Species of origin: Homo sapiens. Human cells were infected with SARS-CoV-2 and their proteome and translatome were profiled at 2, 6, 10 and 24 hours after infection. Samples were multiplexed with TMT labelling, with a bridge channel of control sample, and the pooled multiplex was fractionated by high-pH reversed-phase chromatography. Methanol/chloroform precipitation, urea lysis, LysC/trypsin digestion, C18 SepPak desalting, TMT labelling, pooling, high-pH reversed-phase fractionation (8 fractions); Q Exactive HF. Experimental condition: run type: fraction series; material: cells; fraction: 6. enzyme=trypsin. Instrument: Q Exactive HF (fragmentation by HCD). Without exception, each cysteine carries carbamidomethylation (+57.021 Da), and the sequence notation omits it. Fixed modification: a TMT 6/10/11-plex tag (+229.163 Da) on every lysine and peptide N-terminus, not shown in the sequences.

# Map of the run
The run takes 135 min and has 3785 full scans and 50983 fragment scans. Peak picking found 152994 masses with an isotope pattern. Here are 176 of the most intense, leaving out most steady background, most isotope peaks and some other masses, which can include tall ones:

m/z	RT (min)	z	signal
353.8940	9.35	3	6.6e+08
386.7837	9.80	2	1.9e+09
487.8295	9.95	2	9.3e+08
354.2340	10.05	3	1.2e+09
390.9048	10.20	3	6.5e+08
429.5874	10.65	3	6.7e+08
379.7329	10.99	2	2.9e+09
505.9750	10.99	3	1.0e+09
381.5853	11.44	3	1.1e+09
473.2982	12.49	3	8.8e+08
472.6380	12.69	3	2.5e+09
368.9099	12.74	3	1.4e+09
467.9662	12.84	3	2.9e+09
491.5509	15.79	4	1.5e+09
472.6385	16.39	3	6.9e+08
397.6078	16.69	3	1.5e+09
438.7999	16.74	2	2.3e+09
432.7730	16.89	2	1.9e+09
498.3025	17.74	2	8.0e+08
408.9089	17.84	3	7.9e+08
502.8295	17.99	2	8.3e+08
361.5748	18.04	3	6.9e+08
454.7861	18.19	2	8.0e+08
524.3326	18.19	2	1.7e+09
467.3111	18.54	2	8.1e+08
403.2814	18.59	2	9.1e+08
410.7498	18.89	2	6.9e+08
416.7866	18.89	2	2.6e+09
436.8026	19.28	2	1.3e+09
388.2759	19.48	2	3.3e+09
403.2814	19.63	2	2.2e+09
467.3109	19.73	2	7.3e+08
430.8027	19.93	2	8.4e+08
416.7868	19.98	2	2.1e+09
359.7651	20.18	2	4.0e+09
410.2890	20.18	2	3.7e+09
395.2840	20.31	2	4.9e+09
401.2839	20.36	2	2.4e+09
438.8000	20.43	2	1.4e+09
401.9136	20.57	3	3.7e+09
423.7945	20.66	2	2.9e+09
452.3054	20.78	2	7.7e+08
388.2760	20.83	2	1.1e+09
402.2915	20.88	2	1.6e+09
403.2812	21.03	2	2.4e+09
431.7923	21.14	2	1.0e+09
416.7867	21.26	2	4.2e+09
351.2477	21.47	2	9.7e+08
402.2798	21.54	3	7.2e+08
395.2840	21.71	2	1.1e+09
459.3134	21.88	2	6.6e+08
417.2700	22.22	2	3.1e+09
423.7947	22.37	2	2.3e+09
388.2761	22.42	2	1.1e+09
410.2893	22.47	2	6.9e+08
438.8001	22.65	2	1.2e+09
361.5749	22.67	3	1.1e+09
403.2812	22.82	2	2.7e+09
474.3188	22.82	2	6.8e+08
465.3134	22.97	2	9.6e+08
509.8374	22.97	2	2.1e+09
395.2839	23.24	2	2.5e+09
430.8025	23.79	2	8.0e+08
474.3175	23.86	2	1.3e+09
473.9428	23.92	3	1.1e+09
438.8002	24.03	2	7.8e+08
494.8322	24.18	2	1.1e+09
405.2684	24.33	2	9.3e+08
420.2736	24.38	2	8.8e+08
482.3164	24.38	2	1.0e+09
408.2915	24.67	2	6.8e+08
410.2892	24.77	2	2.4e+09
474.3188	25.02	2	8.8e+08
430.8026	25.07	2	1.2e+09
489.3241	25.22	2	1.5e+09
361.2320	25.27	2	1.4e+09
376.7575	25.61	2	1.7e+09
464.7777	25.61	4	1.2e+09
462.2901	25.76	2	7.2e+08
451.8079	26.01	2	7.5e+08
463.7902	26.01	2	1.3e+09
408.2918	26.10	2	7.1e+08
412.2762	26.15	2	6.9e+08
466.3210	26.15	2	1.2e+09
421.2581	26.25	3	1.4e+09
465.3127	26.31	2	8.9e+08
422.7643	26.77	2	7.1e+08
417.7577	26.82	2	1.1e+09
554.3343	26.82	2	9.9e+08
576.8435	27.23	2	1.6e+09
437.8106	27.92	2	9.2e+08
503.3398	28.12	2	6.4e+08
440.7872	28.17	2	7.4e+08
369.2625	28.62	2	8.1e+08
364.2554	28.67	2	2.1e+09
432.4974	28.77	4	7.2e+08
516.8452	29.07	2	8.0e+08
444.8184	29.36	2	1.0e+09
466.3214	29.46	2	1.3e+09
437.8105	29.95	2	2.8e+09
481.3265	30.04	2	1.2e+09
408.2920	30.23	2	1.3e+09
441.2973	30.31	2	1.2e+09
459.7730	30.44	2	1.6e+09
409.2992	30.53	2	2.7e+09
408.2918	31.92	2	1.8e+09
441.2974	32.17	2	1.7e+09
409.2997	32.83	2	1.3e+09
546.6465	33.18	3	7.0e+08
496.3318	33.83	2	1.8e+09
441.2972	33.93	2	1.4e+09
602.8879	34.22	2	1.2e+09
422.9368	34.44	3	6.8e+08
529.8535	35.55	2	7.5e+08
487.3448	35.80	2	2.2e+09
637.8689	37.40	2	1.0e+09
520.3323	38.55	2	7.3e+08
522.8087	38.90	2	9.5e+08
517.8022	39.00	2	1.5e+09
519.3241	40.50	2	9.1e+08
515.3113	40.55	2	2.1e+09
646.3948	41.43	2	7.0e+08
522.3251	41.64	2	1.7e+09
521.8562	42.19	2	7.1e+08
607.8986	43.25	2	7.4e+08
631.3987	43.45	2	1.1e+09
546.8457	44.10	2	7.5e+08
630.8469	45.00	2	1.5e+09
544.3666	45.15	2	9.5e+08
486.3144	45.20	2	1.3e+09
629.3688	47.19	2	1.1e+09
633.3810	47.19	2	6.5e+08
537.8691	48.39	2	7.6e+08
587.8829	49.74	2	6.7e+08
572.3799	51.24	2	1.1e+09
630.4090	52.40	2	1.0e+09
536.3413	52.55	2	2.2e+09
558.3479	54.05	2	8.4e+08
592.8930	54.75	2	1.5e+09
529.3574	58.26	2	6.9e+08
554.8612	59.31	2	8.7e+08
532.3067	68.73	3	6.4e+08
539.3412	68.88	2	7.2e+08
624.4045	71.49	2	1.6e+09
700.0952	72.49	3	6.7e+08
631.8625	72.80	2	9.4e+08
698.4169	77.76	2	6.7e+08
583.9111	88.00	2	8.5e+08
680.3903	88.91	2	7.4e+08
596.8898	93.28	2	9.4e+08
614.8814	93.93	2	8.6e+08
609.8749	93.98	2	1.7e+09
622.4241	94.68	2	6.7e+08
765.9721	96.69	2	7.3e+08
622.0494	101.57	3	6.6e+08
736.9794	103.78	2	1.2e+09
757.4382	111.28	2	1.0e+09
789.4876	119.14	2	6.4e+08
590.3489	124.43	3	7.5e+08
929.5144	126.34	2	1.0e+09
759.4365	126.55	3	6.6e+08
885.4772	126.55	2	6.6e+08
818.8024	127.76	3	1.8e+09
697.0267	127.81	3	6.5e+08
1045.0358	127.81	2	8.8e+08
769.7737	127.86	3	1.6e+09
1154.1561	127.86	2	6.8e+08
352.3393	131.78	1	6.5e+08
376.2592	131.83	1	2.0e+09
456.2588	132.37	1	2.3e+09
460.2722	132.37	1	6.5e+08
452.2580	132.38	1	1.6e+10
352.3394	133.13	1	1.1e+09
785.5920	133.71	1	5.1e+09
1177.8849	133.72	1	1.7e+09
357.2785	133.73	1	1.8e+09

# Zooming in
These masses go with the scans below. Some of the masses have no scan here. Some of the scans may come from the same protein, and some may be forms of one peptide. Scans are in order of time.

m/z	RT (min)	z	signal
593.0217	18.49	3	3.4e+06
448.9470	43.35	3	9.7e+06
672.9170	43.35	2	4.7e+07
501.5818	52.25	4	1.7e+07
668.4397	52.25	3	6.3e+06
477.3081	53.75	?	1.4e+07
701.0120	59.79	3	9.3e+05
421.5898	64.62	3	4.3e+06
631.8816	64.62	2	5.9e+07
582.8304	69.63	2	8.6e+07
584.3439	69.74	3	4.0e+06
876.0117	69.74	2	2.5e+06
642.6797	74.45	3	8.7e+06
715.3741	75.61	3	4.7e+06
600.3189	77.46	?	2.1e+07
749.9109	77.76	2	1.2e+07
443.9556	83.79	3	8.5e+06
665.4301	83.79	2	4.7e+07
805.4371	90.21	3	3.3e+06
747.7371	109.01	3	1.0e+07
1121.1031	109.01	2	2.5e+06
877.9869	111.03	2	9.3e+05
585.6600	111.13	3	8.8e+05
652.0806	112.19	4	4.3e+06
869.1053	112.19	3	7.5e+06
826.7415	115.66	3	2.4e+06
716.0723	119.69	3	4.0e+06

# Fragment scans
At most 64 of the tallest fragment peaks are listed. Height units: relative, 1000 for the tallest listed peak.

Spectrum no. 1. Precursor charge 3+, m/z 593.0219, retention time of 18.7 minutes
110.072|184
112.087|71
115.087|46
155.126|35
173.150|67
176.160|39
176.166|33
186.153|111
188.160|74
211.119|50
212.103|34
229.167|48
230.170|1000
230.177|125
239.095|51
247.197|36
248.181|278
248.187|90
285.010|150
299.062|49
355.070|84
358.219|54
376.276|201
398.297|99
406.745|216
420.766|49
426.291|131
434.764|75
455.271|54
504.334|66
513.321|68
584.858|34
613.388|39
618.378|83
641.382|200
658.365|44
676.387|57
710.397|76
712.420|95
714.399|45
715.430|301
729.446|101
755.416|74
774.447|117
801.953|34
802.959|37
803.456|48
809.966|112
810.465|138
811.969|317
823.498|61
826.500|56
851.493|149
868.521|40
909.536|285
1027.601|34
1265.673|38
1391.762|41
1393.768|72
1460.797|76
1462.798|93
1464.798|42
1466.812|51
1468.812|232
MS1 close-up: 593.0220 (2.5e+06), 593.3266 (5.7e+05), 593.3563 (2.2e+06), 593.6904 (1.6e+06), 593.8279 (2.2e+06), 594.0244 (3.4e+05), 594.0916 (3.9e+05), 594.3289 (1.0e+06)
Peak annotations: {"376.276": "y1+ +K", "504.334": "y2+ +Q", "618.378": "y3+ +N", "715.430": "y4+ +P", "358.219": "y4++", "406.745": "y5++ +P", "909.536": "y6+ +P", "455.271": "y6++", "676.387": "y10++", "426.291": "b2+ +PV", "513.321": "b3+ +S", "641.382": "b4+ +Q", "712.420": "b5+ +A", "868.521": "b6+ +R", "434.764": "b6++", "851.493": "b6-NH3+", "398.297": "a2+", "613.388": "a4+", "112.087": "imm. R-NH3", "230.170": "whole tag"}
Candidate: PVSQARPPPNQK
P(correct): 99%
Source protein: Parafibromin (CDC73, Q6P1J9)

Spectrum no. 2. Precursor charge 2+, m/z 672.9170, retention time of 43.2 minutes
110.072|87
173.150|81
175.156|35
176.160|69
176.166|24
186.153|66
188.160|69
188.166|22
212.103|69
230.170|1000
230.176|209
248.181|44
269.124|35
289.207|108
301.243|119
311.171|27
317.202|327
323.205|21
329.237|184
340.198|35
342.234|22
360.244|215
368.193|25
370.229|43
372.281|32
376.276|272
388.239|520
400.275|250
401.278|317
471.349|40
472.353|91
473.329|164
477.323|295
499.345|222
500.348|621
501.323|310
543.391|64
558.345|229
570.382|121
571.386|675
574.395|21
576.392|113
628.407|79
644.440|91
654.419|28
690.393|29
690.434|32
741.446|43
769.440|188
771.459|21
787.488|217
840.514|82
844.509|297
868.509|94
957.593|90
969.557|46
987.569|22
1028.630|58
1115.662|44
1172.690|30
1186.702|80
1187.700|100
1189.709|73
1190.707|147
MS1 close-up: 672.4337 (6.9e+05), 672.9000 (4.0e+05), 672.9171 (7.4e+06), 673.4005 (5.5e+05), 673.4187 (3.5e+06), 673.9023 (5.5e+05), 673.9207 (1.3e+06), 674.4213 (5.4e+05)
Peak annotations: {"376.276": "y1+ +K", "477.323": "y2+ +T", "576.392": "y3+ +V", "690.434": "y4+ +N", "787.488": "y5+ +P", "844.509": "y6+ +G", "957.593": "y7+ +L", "1028.630": "y8+ +A", "317.202": "b1+ +S", "388.239": "b2+ +A", "501.323": "b3+ +L", "558.345": "b4+ +G", "769.440": "b6+ +PN", "868.509": "b7+ +V", "969.557": "b8+ +T", "370.229": "b2-H2O+", "289.207": "a1+", "360.244": "a2+", "473.329": "a3+", "741.446": "a6+", "840.514": "a7+", "269.124": "internal GPN", "311.171": "internal PNV", "368.193": "internal GPNV", "230.170": "whole tag"}
Candidate: SALGPNVTK
P(correct): 99%
Source protein: Zinc finger CCCH domain-containing protein 15 (ZC3H15, Q8WU90)

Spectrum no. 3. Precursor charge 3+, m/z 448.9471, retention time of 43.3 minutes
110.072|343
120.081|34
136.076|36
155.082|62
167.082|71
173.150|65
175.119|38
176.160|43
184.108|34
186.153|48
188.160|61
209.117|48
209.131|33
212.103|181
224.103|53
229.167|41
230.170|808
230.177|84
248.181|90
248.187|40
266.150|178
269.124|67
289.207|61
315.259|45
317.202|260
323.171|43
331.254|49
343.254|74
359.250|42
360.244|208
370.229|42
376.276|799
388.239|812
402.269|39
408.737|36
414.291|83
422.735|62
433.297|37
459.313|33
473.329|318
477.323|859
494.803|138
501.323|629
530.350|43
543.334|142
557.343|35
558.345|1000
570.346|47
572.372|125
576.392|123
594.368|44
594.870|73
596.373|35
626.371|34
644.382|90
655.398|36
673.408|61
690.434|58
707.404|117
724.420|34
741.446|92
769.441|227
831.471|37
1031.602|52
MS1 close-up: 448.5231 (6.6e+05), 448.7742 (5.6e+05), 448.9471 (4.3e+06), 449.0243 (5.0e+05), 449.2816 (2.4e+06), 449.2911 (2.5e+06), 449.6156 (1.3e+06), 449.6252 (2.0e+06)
Same neutral mass as scan 2, in a different charge state and at about the same time. Recurring here: scan 2's b2+, b3+, b4+, b6+, y1+, y2+, y3+ and y4+.
Peak annotations: {"376.276": "y1+ +K", "477.323": "y2+ +T", "576.392": "y3+ +V", "690.434": "y4+ +N", "317.202": "b1+ +S", "388.239": "b2+ +A", "501.323": "b3+ +L", "558.345": "b4+ +G", "655.398": "b5+ +P", "769.441": "b6+ +N", "359.250": "y1-NH3+", "459.313": "y2-H2O+", "673.408": "y4-NH3+", "370.229": "b2-H2O+", "289.207": "a1+", "360.244": "a2+", "473.329": "a3+", "530.350": "a4+", "741.446": "a6+", "155.082": "internal GP", "184.108": "internal PN-CO", "212.103": "internal PN", "269.124": "internal GPN", "230.170": "whole tag"}
Candidate: SALGPNVTK
P(correct): 99%
Source protein: Zinc finger CCCH domain-containing protein 15 (ZC3H15, Q8WU90)

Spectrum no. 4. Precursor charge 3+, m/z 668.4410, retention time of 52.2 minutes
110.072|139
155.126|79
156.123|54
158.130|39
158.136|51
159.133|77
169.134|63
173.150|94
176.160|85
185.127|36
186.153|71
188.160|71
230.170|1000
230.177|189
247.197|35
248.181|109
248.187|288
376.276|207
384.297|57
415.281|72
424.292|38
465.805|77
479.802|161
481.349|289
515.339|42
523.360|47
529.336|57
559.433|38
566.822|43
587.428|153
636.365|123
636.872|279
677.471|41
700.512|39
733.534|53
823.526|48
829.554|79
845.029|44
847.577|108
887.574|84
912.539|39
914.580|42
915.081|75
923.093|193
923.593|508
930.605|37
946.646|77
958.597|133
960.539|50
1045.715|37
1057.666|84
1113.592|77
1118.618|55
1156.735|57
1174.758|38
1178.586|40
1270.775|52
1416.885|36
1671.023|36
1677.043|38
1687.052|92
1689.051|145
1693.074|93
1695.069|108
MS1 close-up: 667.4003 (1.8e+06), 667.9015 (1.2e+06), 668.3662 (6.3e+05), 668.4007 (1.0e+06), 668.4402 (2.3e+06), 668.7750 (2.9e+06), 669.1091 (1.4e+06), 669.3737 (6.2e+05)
Peak annotations: {"376.276": "y1+ +K", "733.534": "y2+ +K", "847.577": "y3+ +N", "424.292": "y3++", "946.646": "y4+ +V", "1045.715": "y5+ +V", "523.360": "y5++", "1174.758": "y6+ +E", "1416.885": "y8+ +LE", "587.428": "b1+ +K", "700.512": "b2+ +L", "829.554": "b3+ +E", "415.281": "b3++", "958.597": "b4+ +E", "479.802": "b4++", "1057.666": "b5+ +V", "529.336": "b5++", "1156.735": "b6+ +V", "1270.775": "b7+ +N", "559.433": "a1+", "930.605": "a4+", "230.170": "whole tag"}
Candidate: KLEEVVNKK
P(correct): 99%
Source protein: Zinc finger CCCH domain-containing protein 15 (ZC3H15, Q8WU90)

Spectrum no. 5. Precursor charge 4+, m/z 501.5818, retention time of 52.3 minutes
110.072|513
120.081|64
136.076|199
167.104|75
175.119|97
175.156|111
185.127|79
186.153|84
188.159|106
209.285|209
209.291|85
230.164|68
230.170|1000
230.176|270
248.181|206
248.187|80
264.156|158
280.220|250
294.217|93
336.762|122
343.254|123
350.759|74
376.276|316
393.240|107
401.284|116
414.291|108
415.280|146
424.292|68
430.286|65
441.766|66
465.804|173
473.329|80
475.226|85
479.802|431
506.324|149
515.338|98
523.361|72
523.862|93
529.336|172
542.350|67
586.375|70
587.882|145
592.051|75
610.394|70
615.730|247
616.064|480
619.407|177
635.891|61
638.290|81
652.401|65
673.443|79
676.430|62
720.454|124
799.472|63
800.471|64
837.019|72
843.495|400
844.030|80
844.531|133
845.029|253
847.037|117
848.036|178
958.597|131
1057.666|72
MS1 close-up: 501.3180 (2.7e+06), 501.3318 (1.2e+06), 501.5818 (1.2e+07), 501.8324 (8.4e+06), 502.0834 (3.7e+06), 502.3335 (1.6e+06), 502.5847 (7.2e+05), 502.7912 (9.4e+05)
Same neutral mass as scan 4, in a different charge state and at about the same time. The peaks in common include that scan's b3++, b4+, b4++, b5+, b5++, y1+, y3++ and y5++.
Peak annotations: {"376.276": "y1+ +K", "424.292": "y3++ +NK", "523.361": "y5++ +VV", "587.882": "y6++ +E", "652.401": "y7++ +E", "294.217": "b1++ +K", "350.759": "b2++ +L", "415.280": "b3++ +E", "958.597": "b4+ +E", "479.802": "b4++", "1057.666": "b5+ +V", "529.336": "b5++", "635.891": "b7++ +VN", "230.170": "whole tag", "523.862": "y5++ isotope"}
Candidate: KLEEVVNKK
P(correct): 99%
Source protein: Zinc finger CCCH domain-containing protein 15 (ZC3H15, Q8WU90)

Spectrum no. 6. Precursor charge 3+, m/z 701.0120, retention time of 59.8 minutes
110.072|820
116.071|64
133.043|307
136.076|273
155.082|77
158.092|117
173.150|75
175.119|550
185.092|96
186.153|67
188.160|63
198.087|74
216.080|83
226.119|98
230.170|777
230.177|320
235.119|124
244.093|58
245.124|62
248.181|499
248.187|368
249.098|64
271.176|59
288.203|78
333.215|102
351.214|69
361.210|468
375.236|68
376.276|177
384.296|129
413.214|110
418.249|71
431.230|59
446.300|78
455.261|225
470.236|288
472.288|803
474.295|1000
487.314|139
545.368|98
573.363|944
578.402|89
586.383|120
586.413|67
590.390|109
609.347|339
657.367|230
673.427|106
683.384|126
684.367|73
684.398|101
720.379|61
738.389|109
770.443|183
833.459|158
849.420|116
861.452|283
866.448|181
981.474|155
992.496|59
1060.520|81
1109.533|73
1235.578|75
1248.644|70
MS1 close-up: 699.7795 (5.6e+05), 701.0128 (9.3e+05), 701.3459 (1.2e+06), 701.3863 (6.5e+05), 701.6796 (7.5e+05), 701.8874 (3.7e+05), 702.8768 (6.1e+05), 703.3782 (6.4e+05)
Peak annotations: {"175.119": "y1+ +R", "288.203": "y2+ +I", "375.236": "y3+ +S", "472.288": "y4+ +P", "609.347": "y5+ +H", "738.389": "y6+ +E", "866.448": "y7+ +Q", "981.474": "y8+ +D", "1109.533": "y9+ +Q", "361.210": "b1+ +M", "474.295": "b2+ +L", "573.363": "b3+ +V", "861.452": "b5+ +QC", "992.496": "b6+ +M", "1235.578": "b8+ +QD", "158.092": "y1-NH3+", "271.176": "y2-NH3+", "455.261": "y4-NH3+", "720.379": "y6-H2O+", "849.420": "y7-NH3+", "684.398": "b4-NH3+", "333.215": "a1+", "446.300": "a2+", "545.368": "a3+", "833.459": "a5+", "185.092": "internal PS", "235.119": "internal HP", "244.093": "internal QD", "110.072": "imm. H", "133.043": "imm. C(cam)", "230.170": "whole tag"}
Candidate: MLVQCMQDQEHPSIR
P(correct): 99%
Source protein: Importin-5 (IPO5, O00410)

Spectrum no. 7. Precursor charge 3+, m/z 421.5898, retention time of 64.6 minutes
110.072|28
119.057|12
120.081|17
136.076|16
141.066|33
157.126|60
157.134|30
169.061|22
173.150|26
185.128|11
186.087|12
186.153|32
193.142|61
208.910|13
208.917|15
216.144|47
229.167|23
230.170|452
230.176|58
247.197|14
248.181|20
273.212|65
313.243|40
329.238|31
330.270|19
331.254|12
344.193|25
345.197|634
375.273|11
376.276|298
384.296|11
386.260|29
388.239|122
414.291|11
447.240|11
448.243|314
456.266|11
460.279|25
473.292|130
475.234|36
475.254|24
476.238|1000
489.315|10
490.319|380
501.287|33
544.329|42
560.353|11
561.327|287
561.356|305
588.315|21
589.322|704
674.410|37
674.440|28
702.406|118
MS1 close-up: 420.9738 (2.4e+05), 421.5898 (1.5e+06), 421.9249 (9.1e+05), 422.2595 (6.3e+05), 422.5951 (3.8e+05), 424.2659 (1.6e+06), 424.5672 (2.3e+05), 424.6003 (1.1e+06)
Peak annotations: {"376.276": "y1+ +K", "490.319": "y2+ +N", "561.356": "y3+ +A", "674.440": "y4+ +L", "345.197": "b1+ +D", "476.238": "b2+ +M", "589.322": "b3+ +L", "702.406": "b4+ +L", "473.292": "y2-NH3+", "544.329": "y3-NH3+", "448.243": "a2+", "561.327": "a3+", "674.410": "a4+", "157.134": "internal LA-CO", "185.128": "internal LA", "186.087": "internal AN", "230.170": "whole tag"}
Candidate: DMLLANK
P(correct): 99%
Source protein: Large ribosomal subunit protein uL10 (RPLP0, P05388) (or a close relative)

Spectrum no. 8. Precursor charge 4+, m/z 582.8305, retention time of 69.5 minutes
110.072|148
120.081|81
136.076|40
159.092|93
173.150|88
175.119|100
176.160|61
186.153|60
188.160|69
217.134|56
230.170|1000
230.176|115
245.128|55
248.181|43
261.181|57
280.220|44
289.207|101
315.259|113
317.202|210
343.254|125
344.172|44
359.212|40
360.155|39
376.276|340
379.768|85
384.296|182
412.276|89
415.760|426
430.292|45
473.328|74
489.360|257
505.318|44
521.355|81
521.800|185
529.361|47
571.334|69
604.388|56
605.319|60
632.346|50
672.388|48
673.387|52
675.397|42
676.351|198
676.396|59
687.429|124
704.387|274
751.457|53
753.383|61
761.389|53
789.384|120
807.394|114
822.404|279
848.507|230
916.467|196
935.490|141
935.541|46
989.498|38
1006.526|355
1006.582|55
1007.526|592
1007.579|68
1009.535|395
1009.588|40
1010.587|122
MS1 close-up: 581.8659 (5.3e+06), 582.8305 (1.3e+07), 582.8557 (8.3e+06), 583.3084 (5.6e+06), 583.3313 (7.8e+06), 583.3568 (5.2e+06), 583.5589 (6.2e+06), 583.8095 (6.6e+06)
Peak annotations: no ion series assigned
Candidate: no confident match

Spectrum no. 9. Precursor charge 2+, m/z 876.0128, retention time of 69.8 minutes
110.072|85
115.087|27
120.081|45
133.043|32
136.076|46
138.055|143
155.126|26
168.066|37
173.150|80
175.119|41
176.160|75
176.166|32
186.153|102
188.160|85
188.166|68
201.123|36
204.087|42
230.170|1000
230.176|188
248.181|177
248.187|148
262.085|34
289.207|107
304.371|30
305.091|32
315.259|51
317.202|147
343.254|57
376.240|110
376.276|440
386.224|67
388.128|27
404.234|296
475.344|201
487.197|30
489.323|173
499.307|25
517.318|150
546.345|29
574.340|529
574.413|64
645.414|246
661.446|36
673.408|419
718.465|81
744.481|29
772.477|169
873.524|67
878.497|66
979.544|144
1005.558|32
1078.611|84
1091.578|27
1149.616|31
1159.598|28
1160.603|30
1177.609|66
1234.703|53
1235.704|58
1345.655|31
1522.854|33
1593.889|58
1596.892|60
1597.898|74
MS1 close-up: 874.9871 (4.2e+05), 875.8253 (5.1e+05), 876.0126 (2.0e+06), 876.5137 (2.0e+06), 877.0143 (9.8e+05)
Peak annotations: {"376.276": "y1+ +K", "475.344": "y2+ +V", "574.413": "y3+ +V", "661.446": "y4+ +S", "718.465": "y5+ +G", "878.497": "y6+ +C", "979.544": "y7+ +T", "1078.611": "y8+ +V", "1234.703": "y10+ +GV", "317.202": "b1+ +S", "404.234": "b2+ +S", "517.318": "b3+ +L", "574.340": "b4+ +G", "673.408": "b5+ +V", "772.477": "b6+ +V", "873.524": "b7+ +T", "1177.609": "b10+ +CGS", "386.224": "b2-H2O+", "499.307": "b3-H2O+", "1159.598": "b10-H2O+", "289.207": "a1+", "376.240": "a2+", "489.323": "a3+", "546.345": "a4+", "645.414": "a5+", "744.481": "a6+", "1149.616": "a10+", "201.123": "internal SL", "262.085": "internal TC", "305.091": "internal CGS", "133.043": "imm. C(cam)", "230.170": "whole tag", "1160.603": "b10-H2O+ isotope", "1235.704": "y10+ isotope"}
Candidate: SSLGVVTCGSVVK
P(correct): 99%
Source protein: Stromal cell-derived factor 2 (SDF2, Q99470)

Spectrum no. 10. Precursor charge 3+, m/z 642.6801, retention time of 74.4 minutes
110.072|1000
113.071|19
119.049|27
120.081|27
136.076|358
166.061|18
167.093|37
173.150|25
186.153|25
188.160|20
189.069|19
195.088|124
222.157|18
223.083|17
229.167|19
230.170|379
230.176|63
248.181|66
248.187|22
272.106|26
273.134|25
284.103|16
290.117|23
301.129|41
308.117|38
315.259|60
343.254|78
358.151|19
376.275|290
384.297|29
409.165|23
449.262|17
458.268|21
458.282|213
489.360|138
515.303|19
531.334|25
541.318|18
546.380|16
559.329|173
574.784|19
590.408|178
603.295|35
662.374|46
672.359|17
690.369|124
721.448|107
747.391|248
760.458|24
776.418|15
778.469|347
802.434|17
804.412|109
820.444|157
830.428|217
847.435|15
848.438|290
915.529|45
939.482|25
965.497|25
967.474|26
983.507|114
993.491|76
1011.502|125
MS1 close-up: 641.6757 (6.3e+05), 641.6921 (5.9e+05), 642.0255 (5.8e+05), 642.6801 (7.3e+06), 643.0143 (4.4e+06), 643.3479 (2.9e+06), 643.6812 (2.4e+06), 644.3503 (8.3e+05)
Peak annotations: {"376.275": "y1+ +K", "489.360": "y2+ +L", "590.408": "y3+ +T", "721.448": "y4+ +M", "778.469": "y5+ +G", "915.529": "y6+ +H", "458.268": "y6++", "343.254": "b1+ +I", "458.282": "b2+ +D", "559.329": "b3+ +T", "690.369": "b4+ +M", "747.391": "b5+ +G", "848.438": "b6+ +T", "1011.502": "b7+ +Y", "574.784": "b8++ +H", "603.295": "b9++ +G", "760.458": "y5-H2O+", "449.262": "y6-H2O++", "541.318": "b3-H2O+", "672.359": "b4-H2O+", "830.428": "b6-H2O+", "993.491": "b7-H2O+", "315.259": "a1+", "531.334": "a3+", "662.374": "a4+", "820.444": "a6+", "983.507": "a7+", "167.093": "internal HG-CO", "189.069": "internal MG", "195.088": "internal HG", "272.106": "internal TMG-H2O", "273.134": "internal YH-CO", "290.117": "internal TMG", "301.129": "internal YH", "358.151": "internal YHG", "110.072": "imm. H", "136.076": "imm. Y", "230.170": "whole tag"}
Candidate: IDTMGTYHGMTLK
P(correct): 99%
Source protein: Parafibromin (CDC73, Q6P1J9)

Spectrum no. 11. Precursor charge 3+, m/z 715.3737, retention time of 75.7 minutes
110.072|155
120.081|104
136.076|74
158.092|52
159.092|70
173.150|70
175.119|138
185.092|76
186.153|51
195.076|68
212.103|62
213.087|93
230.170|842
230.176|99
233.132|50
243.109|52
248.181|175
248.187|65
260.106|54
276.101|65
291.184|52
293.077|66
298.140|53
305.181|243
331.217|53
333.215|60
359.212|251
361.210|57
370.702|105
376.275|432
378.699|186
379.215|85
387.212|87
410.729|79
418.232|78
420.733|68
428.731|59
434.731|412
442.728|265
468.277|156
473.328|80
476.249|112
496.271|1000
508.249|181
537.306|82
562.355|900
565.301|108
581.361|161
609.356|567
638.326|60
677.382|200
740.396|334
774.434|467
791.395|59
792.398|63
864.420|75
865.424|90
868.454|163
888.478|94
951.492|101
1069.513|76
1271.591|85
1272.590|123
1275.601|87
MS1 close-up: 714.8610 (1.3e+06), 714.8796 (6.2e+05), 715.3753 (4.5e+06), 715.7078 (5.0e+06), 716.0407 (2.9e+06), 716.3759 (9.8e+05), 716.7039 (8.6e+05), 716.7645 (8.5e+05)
Peak annotations: {"376.275": "y1+ +K", "562.355": "y2+ +W", "677.382": "y3+ +D", "774.434": "y4+ +P", "888.478": "y5+ +N", "359.212": "b1+ +E", "496.271": "b2+ +H", "609.356": "b3+ +I", "305.181": "b3++", "740.396": "b4+ +M", "370.702": "b4++", "868.454": "b5+ +Q", "434.731": "b5++", "508.249": "b6++ +M[Oxidation]", "951.492": "b6-CH4SO+", "331.217": "a1+", "468.277": "a2+", "581.361": "a3+", "185.092": "internal PD-CO", "212.103": "internal NP", "213.087": "internal PD", "243.109": "internal QN", "260.106": "internal MQ", "276.101": "internal QM[Oxidation]", "110.072": "imm. H", "159.092": "imm. W", "230.170": "whole tag"}
Candidate: EHIMQM[Oxidation]LQNPDWK
P(correct): 99%
Source protein: Importin-5 (IPO5, O00410)
Probably co-isolated: MGFPEAASSFR/2 at m/z 714.86, with y1+ 175.119, b2+ 418.232, b3+ 565.301, y6+ 638.326, b5+ 791.395, y8+ 864.420

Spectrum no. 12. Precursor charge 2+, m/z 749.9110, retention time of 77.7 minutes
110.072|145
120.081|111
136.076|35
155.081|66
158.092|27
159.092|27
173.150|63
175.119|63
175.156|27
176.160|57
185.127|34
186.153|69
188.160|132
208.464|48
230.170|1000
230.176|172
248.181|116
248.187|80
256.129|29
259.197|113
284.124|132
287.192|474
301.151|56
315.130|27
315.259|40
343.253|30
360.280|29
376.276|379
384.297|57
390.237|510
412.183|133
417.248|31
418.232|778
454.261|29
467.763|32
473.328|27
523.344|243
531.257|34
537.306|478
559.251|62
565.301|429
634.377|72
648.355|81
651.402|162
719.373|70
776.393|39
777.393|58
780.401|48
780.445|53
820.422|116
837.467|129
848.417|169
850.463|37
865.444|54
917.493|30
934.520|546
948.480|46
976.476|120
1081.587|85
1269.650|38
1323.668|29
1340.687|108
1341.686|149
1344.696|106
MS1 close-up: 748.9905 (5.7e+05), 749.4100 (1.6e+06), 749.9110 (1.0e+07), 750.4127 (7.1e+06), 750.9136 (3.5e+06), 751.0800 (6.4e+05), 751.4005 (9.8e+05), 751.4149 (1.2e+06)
Peak annotations: {"376.276": "y1+ +K", "523.344": "y2+ +F", "651.402": "y3+ +Q", "780.445": "y4+ +E", "837.467": "y5+ +G", "934.520": "y6+ +P", "467.763": "y6++", "1081.587": "y7+ +F", "287.192": "b1+ +G", "418.232": "b2+ +M", "565.301": "b3+ +F", "719.373": "b5+ +PG", "848.417": "b6+ +E", "976.476": "b7+ +Q", "634.377": "y3-NH3+", "917.493": "y6-NH3+", "259.197": "a1+", "390.237": "a2+", "537.306": "a3+", "820.422": "a6+", "948.480": "a7+", "155.081": "internal PG", "284.124": "internal PGE", "315.130": "internal GEQ", "412.183": "internal PGEQ", "559.251": "internal PGEQF", "120.081": "imm. F", "230.170": "whole tag"}
Candidate: GMFPGEQFK
P(correct): 99%
Source protein: 1-acyl-sn-glycerol-3-phosphate acyltransferase gamma (AGPAT3, Q9NRZ7)

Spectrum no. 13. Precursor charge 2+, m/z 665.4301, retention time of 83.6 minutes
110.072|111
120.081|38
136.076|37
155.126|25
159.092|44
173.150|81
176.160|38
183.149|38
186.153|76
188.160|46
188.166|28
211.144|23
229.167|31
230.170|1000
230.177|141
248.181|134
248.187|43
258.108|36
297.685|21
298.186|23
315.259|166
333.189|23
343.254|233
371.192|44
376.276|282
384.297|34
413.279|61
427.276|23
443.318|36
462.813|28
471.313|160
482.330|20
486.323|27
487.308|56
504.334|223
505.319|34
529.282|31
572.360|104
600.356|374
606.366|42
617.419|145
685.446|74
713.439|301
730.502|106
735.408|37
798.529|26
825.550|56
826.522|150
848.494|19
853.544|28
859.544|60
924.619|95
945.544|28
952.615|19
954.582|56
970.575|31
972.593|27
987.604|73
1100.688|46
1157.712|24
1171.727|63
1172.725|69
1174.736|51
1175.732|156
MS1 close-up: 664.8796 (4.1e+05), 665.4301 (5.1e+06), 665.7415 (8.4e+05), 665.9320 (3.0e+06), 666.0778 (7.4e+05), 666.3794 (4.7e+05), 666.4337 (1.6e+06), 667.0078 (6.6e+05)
Peak annotations: {"376.276": "y1+ +K", "504.334": "y2+ +Q", "617.419": "y3+ +I", "730.502": "y4+ +L", "859.544": "y5+ +E", "987.604": "y6+ +Q", "343.254": "b1+ +L", "471.313": "b2+ +Q", "600.356": "b3+ +E", "713.439": "b4+ +L", "826.522": "b5+ +I", "954.582": "b6+ +Q", "486.323": "y2-H2O+", "487.308": "y2-NH3+", "970.575": "y6-NH3+", "315.259": "a1+", "443.318": "a2+", "572.360": "a3+", "685.446": "a4+", "798.529": "a5+", "258.108": "internal QE", "371.192": "internal QEL", "230.170": "whole tag"}
Candidate: LQELIQK
P(correct): 99%
Source protein: Importin-5 (IPO5, O00410)

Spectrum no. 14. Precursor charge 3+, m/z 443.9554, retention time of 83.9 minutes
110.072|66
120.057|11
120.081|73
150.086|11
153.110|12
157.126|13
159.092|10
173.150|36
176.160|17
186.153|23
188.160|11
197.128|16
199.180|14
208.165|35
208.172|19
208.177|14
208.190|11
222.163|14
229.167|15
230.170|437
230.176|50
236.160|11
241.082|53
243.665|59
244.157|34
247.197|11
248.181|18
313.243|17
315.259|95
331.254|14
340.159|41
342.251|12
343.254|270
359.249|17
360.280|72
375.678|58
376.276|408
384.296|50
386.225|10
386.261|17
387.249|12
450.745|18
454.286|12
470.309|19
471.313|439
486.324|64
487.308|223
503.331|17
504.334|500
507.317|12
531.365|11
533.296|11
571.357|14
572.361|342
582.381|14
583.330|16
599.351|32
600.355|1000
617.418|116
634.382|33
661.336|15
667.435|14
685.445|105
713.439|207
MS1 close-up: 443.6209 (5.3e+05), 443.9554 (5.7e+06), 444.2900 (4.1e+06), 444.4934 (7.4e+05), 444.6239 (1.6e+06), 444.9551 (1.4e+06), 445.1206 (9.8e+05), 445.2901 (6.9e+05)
Same neutral mass as scan 13, at another charge and at about the same time. Shared peaks include that scan's b1+, b2+, b3+, b4+, y1+, y2+ and y3+.
Peak annotations: {"376.276": "y1+ +K", "504.334": "y2+ +Q", "617.418": "y3+ +I", "343.254": "b1+ +L", "471.313": "b2+ +Q", "600.355": "b3+ +E", "713.439": "b4+ +L", "359.249": "y1-NH3+", "486.324": "y2-H2O+", "487.308": "y2-NH3+", "244.157": "y2-NH3++", "454.286": "b2-NH3+", "583.330": "b3-NH3+", "315.259": "a1+", "572.361": "a3+", "685.445": "a4+", "230.170": "whole tag"}
Candidate: LQELIQK
P(correct): 99%
Source protein: Importin-5 (IPO5, O00410)

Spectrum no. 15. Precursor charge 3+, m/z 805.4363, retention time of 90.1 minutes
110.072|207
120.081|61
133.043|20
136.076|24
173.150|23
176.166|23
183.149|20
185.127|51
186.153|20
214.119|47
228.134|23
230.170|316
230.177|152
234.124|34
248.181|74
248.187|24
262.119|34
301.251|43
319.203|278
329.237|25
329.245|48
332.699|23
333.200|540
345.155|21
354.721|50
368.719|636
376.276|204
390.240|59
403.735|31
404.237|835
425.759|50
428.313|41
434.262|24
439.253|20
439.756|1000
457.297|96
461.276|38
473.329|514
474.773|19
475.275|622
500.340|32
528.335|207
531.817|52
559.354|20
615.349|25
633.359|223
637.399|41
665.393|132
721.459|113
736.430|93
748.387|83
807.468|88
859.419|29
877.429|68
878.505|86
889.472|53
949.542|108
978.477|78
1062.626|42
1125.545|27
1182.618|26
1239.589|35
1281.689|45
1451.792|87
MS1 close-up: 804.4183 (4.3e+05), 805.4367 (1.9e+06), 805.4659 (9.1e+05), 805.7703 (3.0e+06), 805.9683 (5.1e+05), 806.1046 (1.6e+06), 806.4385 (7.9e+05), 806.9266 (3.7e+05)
Peak annotations: {"376.276": "y1+ +K", "473.329": "y2+ +P", "633.359": "y3+ +C", "748.387": "y4+ +D", "877.429": "y5+ +E", "978.477": "y6+ +T", "1125.545": "y7+ +F", "1239.589": "y8+ +N", "329.237": "b1+ +V", "457.297": "b2+ +Q", "528.335": "b3+ +A", "665.393": "b4+ +H", "333.200": "b4++", "736.430": "b5+ +A", "368.719": "b5++", "807.468": "b6+ +A", "404.237": "b6++", "878.505": "b7+ +A", "439.756": "b7++", "949.542": "b8+ +A", "475.275": "b8++", "1062.626": "b9+ +L", "531.817": "b9++", "615.349": "y3-H2O+", "859.419": "y5-H2O+", "500.340": "a3+", "637.399": "a4+", "185.127": "internal AL", "214.119": "internal AAA", "228.134": "internal IN", "234.124": "internal NF-CO", "262.119": "internal NF", "110.072": "imm. H", "120.081": "imm. F", "133.043": "imm. C(cam)", "230.170": "whole tag"}
Candidate: VQAHAAAALINFTEDCPK
P(correct): 99%
Source protein: Importin-5 (IPO5, O00410)

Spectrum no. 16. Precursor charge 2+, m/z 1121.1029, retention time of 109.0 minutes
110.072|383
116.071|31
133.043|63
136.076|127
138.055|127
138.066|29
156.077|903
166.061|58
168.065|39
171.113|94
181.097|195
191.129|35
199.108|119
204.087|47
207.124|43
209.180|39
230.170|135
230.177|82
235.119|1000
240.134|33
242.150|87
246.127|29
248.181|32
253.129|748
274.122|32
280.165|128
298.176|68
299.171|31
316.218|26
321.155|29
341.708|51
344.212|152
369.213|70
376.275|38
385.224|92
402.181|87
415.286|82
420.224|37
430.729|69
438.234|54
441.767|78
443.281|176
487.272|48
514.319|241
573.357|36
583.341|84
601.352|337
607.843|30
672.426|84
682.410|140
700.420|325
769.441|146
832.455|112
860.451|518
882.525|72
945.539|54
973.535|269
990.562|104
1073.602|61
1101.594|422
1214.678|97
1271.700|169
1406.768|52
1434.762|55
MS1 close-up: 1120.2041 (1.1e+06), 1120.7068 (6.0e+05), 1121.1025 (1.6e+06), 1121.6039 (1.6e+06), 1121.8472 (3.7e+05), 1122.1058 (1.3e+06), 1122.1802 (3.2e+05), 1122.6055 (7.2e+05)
Peak annotations: {"156.077": "y1+ +H", "253.129": "y2+ +P", "344.212": "b1+ +N", "443.281": "b2+ +V", "514.319": "b3+ +A", "601.352": "b4+ +S", "700.420": "b5+ +V", "860.451": "b6+ +C", "973.535": "b7+ +L", "1101.594": "b8+ +Q", "1214.678": "b9+ +I", "1271.700": "b10+ +G", "1434.762": "b11+ +Y", "138.066": "y1-H2O+", "235.119": "y2-H2O+", "583.341": "b4-H2O+", "682.410": "b5-H2O+", "316.218": "a1+", "415.286": "a2+", "573.357": "a4+", "672.426": "a5+", "832.455": "a6+", "945.539": "a7+", "1073.602": "a8+", "1406.768": "a11+", "171.113": "internal VA", "181.097": "internal PT-H2O", "199.108": "internal PT", "242.150": "internal LQ", "246.127": "internal CL-CO", "274.122": "internal CL", "280.165": "internal PTV-H2O", "298.176": "internal PTV", "299.171": "internal QIG", "369.213": "internal PTVA", "402.181": "internal CLQ", "110.072": "imm. H", "133.043": "imm. C(cam)", "136.076": "imm. Y", "230.170": "whole tag"}
Candidate: NVASVCLQIGYPTVASVPH
P(correct): 99%
Source protein: Large ribosomal subunit protein uL10 (RPLP0, P05388)

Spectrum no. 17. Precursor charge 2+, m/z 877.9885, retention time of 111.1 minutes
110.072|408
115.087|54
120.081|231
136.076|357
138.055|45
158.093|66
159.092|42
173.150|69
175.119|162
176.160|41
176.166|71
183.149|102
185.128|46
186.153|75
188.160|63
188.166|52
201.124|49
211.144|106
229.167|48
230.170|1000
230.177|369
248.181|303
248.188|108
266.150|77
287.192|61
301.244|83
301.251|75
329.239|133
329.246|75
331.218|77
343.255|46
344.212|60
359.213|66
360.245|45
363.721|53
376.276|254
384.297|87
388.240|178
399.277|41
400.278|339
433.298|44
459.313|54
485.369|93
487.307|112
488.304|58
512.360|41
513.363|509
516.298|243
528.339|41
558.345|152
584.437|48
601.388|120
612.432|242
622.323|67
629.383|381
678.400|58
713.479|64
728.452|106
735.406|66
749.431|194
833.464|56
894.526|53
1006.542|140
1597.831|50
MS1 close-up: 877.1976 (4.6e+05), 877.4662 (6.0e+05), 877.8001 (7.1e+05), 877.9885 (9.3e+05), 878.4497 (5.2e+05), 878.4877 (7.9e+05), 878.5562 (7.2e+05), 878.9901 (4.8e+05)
Peak annotations: {"175.119": "y1+ +R", "749.431": "y6+", "287.192": "b1+ +G", "388.240": "b2+ +T", "487.307": "b3+ +V", "558.345": "b4+ +A", "629.383": "b5+ +A", "728.452": "b6+ +V", "1006.542": "b8+ +YD", "158.093": "y1-NH3+", "360.245": "a2+", "459.313": "a3+", "601.388": "a5+", "120.081": "imm. F", "136.076": "imm. Y", "230.170": "whole tag"}
Candidate: GTVAAVYDVTLNFR
P(correct): 99%
Source protein: 1-acyl-sn-glycerol-3-phosphate acyltransferase gamma (AGPAT3, Q9NRZ7)

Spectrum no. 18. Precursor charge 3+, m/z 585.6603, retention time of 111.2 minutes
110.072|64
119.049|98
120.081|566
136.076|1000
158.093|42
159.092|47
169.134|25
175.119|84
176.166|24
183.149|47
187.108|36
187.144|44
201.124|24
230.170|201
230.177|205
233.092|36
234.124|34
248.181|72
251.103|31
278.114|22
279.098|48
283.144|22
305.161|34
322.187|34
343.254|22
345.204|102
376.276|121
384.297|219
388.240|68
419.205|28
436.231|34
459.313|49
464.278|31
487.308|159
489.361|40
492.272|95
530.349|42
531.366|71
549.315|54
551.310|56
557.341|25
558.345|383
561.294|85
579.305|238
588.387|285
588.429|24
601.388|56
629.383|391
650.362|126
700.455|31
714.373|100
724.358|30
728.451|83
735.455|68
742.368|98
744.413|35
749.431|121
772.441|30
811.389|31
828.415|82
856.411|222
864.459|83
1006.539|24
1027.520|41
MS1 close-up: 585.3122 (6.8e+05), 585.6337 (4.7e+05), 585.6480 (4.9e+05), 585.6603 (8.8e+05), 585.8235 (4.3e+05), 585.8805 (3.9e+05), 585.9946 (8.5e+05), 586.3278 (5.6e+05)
The same neutral mass as scan 17, at another charge and at about the same time. Shared peaks include that scan's b2+, b3+, b4+, b5+, b6+, b8+, y1+ and y6+.
Peak annotations: {"175.119": "y1+ +R", "322.187": "y2+ +F", "436.231": "y3+ +N", "549.315": "y4+ +L", "650.362": "y5+ +T", "749.431": "y6+ +V", "864.459": "y7+ +D", "1027.520": "y8+ +Y", "388.240": "b2+ +GT", "487.308": "b3+ +V", "558.345": "b4+ +A", "629.383": "b5+ +A", "728.451": "b6+ +V", "1006.539": "b8+ +YD", "158.093": "y1-NH3+", "305.161": "y2-NH3+", "419.205": "y3-NH3+", "459.313": "a3+", "530.349": "a4+", "601.388": "a5+", "700.455": "a6+", "201.124": "internal TV", "251.103": "internal YD-CO", "279.098": "internal YD", "120.081": "imm. F", "136.076": "imm. Y", "230.170": "whole tag"}
Candidate: GTVAAVYDVTLNFR
P(correct): 99%
Source protein: 1-acyl-sn-glycerol-3-phosphate acyltransferase gamma (AGPAT3, Q9NRZ7)

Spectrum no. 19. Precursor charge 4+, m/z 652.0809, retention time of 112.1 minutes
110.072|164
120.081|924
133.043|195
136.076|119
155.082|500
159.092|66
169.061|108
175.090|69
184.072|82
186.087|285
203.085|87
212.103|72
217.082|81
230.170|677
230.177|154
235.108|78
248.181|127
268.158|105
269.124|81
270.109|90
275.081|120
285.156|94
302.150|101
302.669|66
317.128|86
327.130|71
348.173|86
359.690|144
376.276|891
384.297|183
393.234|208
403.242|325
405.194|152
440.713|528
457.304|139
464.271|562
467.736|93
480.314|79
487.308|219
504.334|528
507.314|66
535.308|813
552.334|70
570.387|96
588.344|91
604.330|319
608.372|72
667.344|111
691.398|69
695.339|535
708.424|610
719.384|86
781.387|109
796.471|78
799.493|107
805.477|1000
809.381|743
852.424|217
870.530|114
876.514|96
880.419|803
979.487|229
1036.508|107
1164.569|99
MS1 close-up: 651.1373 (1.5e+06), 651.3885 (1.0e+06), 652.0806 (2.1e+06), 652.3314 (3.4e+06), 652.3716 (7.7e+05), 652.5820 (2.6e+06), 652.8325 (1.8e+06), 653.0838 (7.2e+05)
Peak annotations: {"376.276": "y1+ +K", "504.334": "y2+ +Q", "708.424": "y4+ +GF", "805.477": "y5+ +P", "403.242": "y5++", "876.514": "y6+ +A", "393.234": "b1+ +Y", "464.271": "b2+ +A", "535.308": "b3+ +A", "695.339": "b4+ +C", "809.381": "b5+ +N", "880.419": "b6+ +A", "979.487": "b7+ +V", "1036.508": "b8+ +G", "1164.569": "b9+ +Q", "487.308": "y2-NH3+", "691.398": "y4-NH3+", "507.314": "a3+", "667.344": "a4+", "781.387": "a5+", "852.424": "a6+", "155.082": "internal PG", "175.090": "internal MA-CO", "186.087": "internal NA", "203.085": "internal MA", "217.082": "internal TD", "275.081": "internal CN", "285.156": "internal NAV", "302.150": "internal PGF", "317.128": "internal GQM", "120.081": "imm. F", "133.043": "imm. C(cam)", "136.076": "imm. Y", "230.170": "whole tag"}
Candidate: YAACNAVGQMATDFAPGFQK
P(correct): 99%
Source protein: Importin-5 (IPO5, O00410)

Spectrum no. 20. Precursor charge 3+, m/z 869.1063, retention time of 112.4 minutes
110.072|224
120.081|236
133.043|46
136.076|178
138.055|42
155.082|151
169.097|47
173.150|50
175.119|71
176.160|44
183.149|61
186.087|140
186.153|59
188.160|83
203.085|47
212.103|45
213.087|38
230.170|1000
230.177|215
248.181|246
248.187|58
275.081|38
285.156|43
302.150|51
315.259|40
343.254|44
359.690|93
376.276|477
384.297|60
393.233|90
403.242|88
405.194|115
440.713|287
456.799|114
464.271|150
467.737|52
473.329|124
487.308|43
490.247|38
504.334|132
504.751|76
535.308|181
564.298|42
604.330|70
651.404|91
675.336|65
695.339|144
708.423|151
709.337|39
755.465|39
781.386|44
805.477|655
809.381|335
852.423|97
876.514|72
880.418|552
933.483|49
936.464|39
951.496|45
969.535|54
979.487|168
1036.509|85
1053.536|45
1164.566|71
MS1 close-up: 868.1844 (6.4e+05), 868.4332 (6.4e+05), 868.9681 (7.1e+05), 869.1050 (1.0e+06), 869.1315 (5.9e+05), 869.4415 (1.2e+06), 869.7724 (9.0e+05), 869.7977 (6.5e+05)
The same neutral mass as scan 19, at another charge and at about the same time. The peaks in common include scan 19's b8+, b9+, y1+, y2+, y4+, y5+, y5++ and y6+.
Peak annotations: {"376.276": "y1+ +K", "504.334": "y2+ +Q", "651.404": "y3+ +F", "708.423": "y4+ +G", "805.477": "y5+ +P", "403.242": "y5++", "876.514": "y6+ +A", "393.233": "b1+ +Y", "464.271": "b2+ +A", "535.308": "b3+ +A", "695.339": "b4+ +C", "809.381": "b5+ +N", "880.418": "b6+ +A", "979.487": "b7+ +V", "1036.509": "b8+ +G", "1164.566": "b9+ +Q", "487.308": "y2-NH3+", "781.386": "a5+", "852.423": "a6+", "951.496": "a7+", "155.082": "internal PG", "169.097": "internal AP", "186.087": "internal NA", "203.085": "internal MA", "275.081": "internal CN", "285.156": "internal NAV", "302.150": "internal PGF", "120.081": "imm. F", "133.043": "imm. C(cam)", "136.076": "imm. Y", "230.170": "whole tag"}
Candidate: YAACNAVGQMATDFAPGFQK
P(correct): 99%
Source protein: Importin-5 (IPO5, O00410)

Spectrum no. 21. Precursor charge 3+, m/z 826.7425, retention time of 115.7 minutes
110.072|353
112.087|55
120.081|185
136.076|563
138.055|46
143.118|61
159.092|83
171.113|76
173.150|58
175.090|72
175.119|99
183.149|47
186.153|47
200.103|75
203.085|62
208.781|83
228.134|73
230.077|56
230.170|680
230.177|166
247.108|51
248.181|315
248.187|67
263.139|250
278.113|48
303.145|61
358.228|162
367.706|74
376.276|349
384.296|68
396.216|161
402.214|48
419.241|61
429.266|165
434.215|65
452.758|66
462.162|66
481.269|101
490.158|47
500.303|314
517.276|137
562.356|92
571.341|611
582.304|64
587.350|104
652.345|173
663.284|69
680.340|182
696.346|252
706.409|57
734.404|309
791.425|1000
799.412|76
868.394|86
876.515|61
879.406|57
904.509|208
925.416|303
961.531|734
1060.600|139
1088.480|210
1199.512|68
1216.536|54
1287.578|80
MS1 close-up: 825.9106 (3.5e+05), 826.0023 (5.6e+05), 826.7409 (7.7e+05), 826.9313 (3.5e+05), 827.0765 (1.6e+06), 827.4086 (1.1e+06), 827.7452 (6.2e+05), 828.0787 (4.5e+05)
Peak annotations: {"263.139": "y2+ +PF", "419.241": "y3+ +R", "582.304": "y4+ +Y", "696.346": "y5+ +N", "868.394": "y7+ +GD", "925.416": "y8+ +G", "1088.480": "y9+ +Y", "1216.536": "y10+ +Q", "1287.578": "y11+ +A", "358.228": "b1+ +Q", "429.266": "b2+ +A", "500.303": "b3+ +A", "571.341": "b4+ +A", "734.404": "b5+ +Y", "791.425": "b6+ +G", "904.509": "b7+ +L", "961.531": "b8+ +G", "1060.600": "b9+ +V", "402.214": "y3-NH3+", "1199.512": "y10-NH3+", "706.409": "a5+", "876.515": "a7+", "143.118": "internal GL-CO", "171.113": "internal GL", "175.090": "internal MA-CO", "200.103": "internal AQ", "203.085": "internal MA", "228.134": "internal GLG", "230.077": "internal DN", "278.113": "internal NY", "434.215": "internal NYR", "112.087": "imm. R-NH3", "120.081": "imm. F", "136.076": "imm. Y", "230.170": "whole tag"}
Candidate: QAAAYGLGVMAQYGGDNYRPF
P(correct): 99%
Source protein: Importin-5 (IPO5, O00410)

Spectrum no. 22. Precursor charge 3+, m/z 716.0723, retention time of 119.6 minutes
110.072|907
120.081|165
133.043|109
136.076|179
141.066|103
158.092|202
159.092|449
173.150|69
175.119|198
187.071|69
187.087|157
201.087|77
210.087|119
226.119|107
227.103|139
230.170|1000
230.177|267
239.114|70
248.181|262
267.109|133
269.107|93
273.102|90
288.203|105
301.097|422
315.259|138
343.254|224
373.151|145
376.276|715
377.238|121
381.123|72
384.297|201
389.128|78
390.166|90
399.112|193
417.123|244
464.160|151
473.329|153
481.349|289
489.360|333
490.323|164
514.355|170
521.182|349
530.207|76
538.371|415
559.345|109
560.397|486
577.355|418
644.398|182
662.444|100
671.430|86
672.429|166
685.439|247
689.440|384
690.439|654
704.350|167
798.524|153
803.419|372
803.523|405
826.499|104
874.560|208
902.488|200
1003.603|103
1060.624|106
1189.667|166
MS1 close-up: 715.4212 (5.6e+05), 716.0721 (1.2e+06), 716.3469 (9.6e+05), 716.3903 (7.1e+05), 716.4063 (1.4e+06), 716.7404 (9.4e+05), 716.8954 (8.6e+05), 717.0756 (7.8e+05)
Peak annotations: {"376.276": "y1+ +K", "489.360": "y2+ +I", "560.397": "y3+ +A", "689.440": "y4+ +E", "826.499": "y5+ +H", "343.254": "b1+ +I", "490.323": "b2+ +F", "577.355": "b3+ +S", "690.439": "b4+ +I", "803.523": "b5+ +I", "874.560": "b6+ +A", "1003.603": "b7+ +E", "1060.624": "b8+ +G", "1189.667": "b9+ +E", "671.430": "y4-H2O+", "559.345": "b3-H2O+", "672.429": "b4-H2O+", "315.259": "a1+", "662.444": "a4+", "187.071": "internal EG", "201.087": "internal AE", "239.114": "internal HE-CO", "267.109": "internal HE", "269.107": "internal MH", "110.072": "imm. H", "120.081": "imm. F", "230.170": "whole tag"}
Candidate: IFSIIAEGEMHEAIK
P(correct): 99%
Source protein: Importin-5 (IPO5, O00410)

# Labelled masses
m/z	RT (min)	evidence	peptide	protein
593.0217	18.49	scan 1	PVSQARPPPNQK	CDC73
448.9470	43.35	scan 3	SALGPNVTK	ZC3H15
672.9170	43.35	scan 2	SALGPNVTK	ZC3H15
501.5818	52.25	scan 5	KLEEVVNKK	ZC3H15
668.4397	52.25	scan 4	KLEEVVNKK	ZC3H15
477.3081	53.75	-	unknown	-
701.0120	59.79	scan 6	MLVQCMQDQEHPSIR	IPO5
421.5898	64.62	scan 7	DMLLANK	RPLP0 (or a close relative)
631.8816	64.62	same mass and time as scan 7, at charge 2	DMLLANK	RPLP0 (or a close relative)
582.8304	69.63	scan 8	unknown	-
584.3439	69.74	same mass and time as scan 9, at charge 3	SSLGVVTCGSVVK	SDF2
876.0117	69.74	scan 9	SSLGVVTCGSVVK	SDF2
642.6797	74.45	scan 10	IDTMGTYHGMTLK	CDC73
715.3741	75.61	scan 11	EHIMQM[Oxidation]LQNPDWK	IPO5
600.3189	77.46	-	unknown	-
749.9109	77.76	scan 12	GMFPGEQFK	AGPAT3
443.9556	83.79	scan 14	LQELIQK	IPO5
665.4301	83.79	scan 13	LQELIQK	IPO5
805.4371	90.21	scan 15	VQAHAAAALINFTEDCPK	IPO5
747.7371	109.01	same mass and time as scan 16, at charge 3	NVASVCLQIGYPTVASVPH	RPLP0
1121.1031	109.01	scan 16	NVASVCLQIGYPTVASVPH	RPLP0
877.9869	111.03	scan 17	GTVAAVYDVTLNFR	AGPAT3
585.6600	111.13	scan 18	GTVAAVYDVTLNFR	AGPAT3
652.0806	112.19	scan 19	YAACNAVGQMATDFAPGFQK	IPO5
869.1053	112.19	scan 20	YAACNAVGQMATDFAPGFQK	IPO5
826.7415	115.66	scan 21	QAAAYGLGVMAQYGGDNYRPF	IPO5
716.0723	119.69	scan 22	IFSIIAEGEMHEAIK	IPO5

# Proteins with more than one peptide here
- Scans 1 and 10: 2 peptides of Parafibromin (CDC73, Q6P1J9). These scans cover residues 309-321 and 343-354 of its 531 residues.
- Scans 2, 3, 4 and 5: 2 peptides of Zinc finger CCCH domain-containing protein 15 (ZC3H15, Q8WU90). These scans cover residues 157-165 and 241-249 of its 426 residues.
- Scans 6, 11, 13, 14, 15, 19, 20, 21 and 22: 7 peptides of Importin-5 (IPO5, O00410). These scans cover residues 176-190, 361-373, 417-436, 458-475, 497-503, 923-943 and 1038-1052 of its 1097 residues.
- Scans 7 and 16: 2 peptides of Large ribosomal subunit protein uL10 (RPLP0, P05388). These scans cover residues 100-106 and 221-239 of its 317 residues. 1 of the peptides could also come from a close relative.
- Scans 12, 17 and 18: 2 peptides of 1-acyl-sn-glycerol-3-phosphate acyltransferase gamma (AGPAT3, Q9NRZ7). These scans cover residues 220-233 and 292-300 of its 376 residues.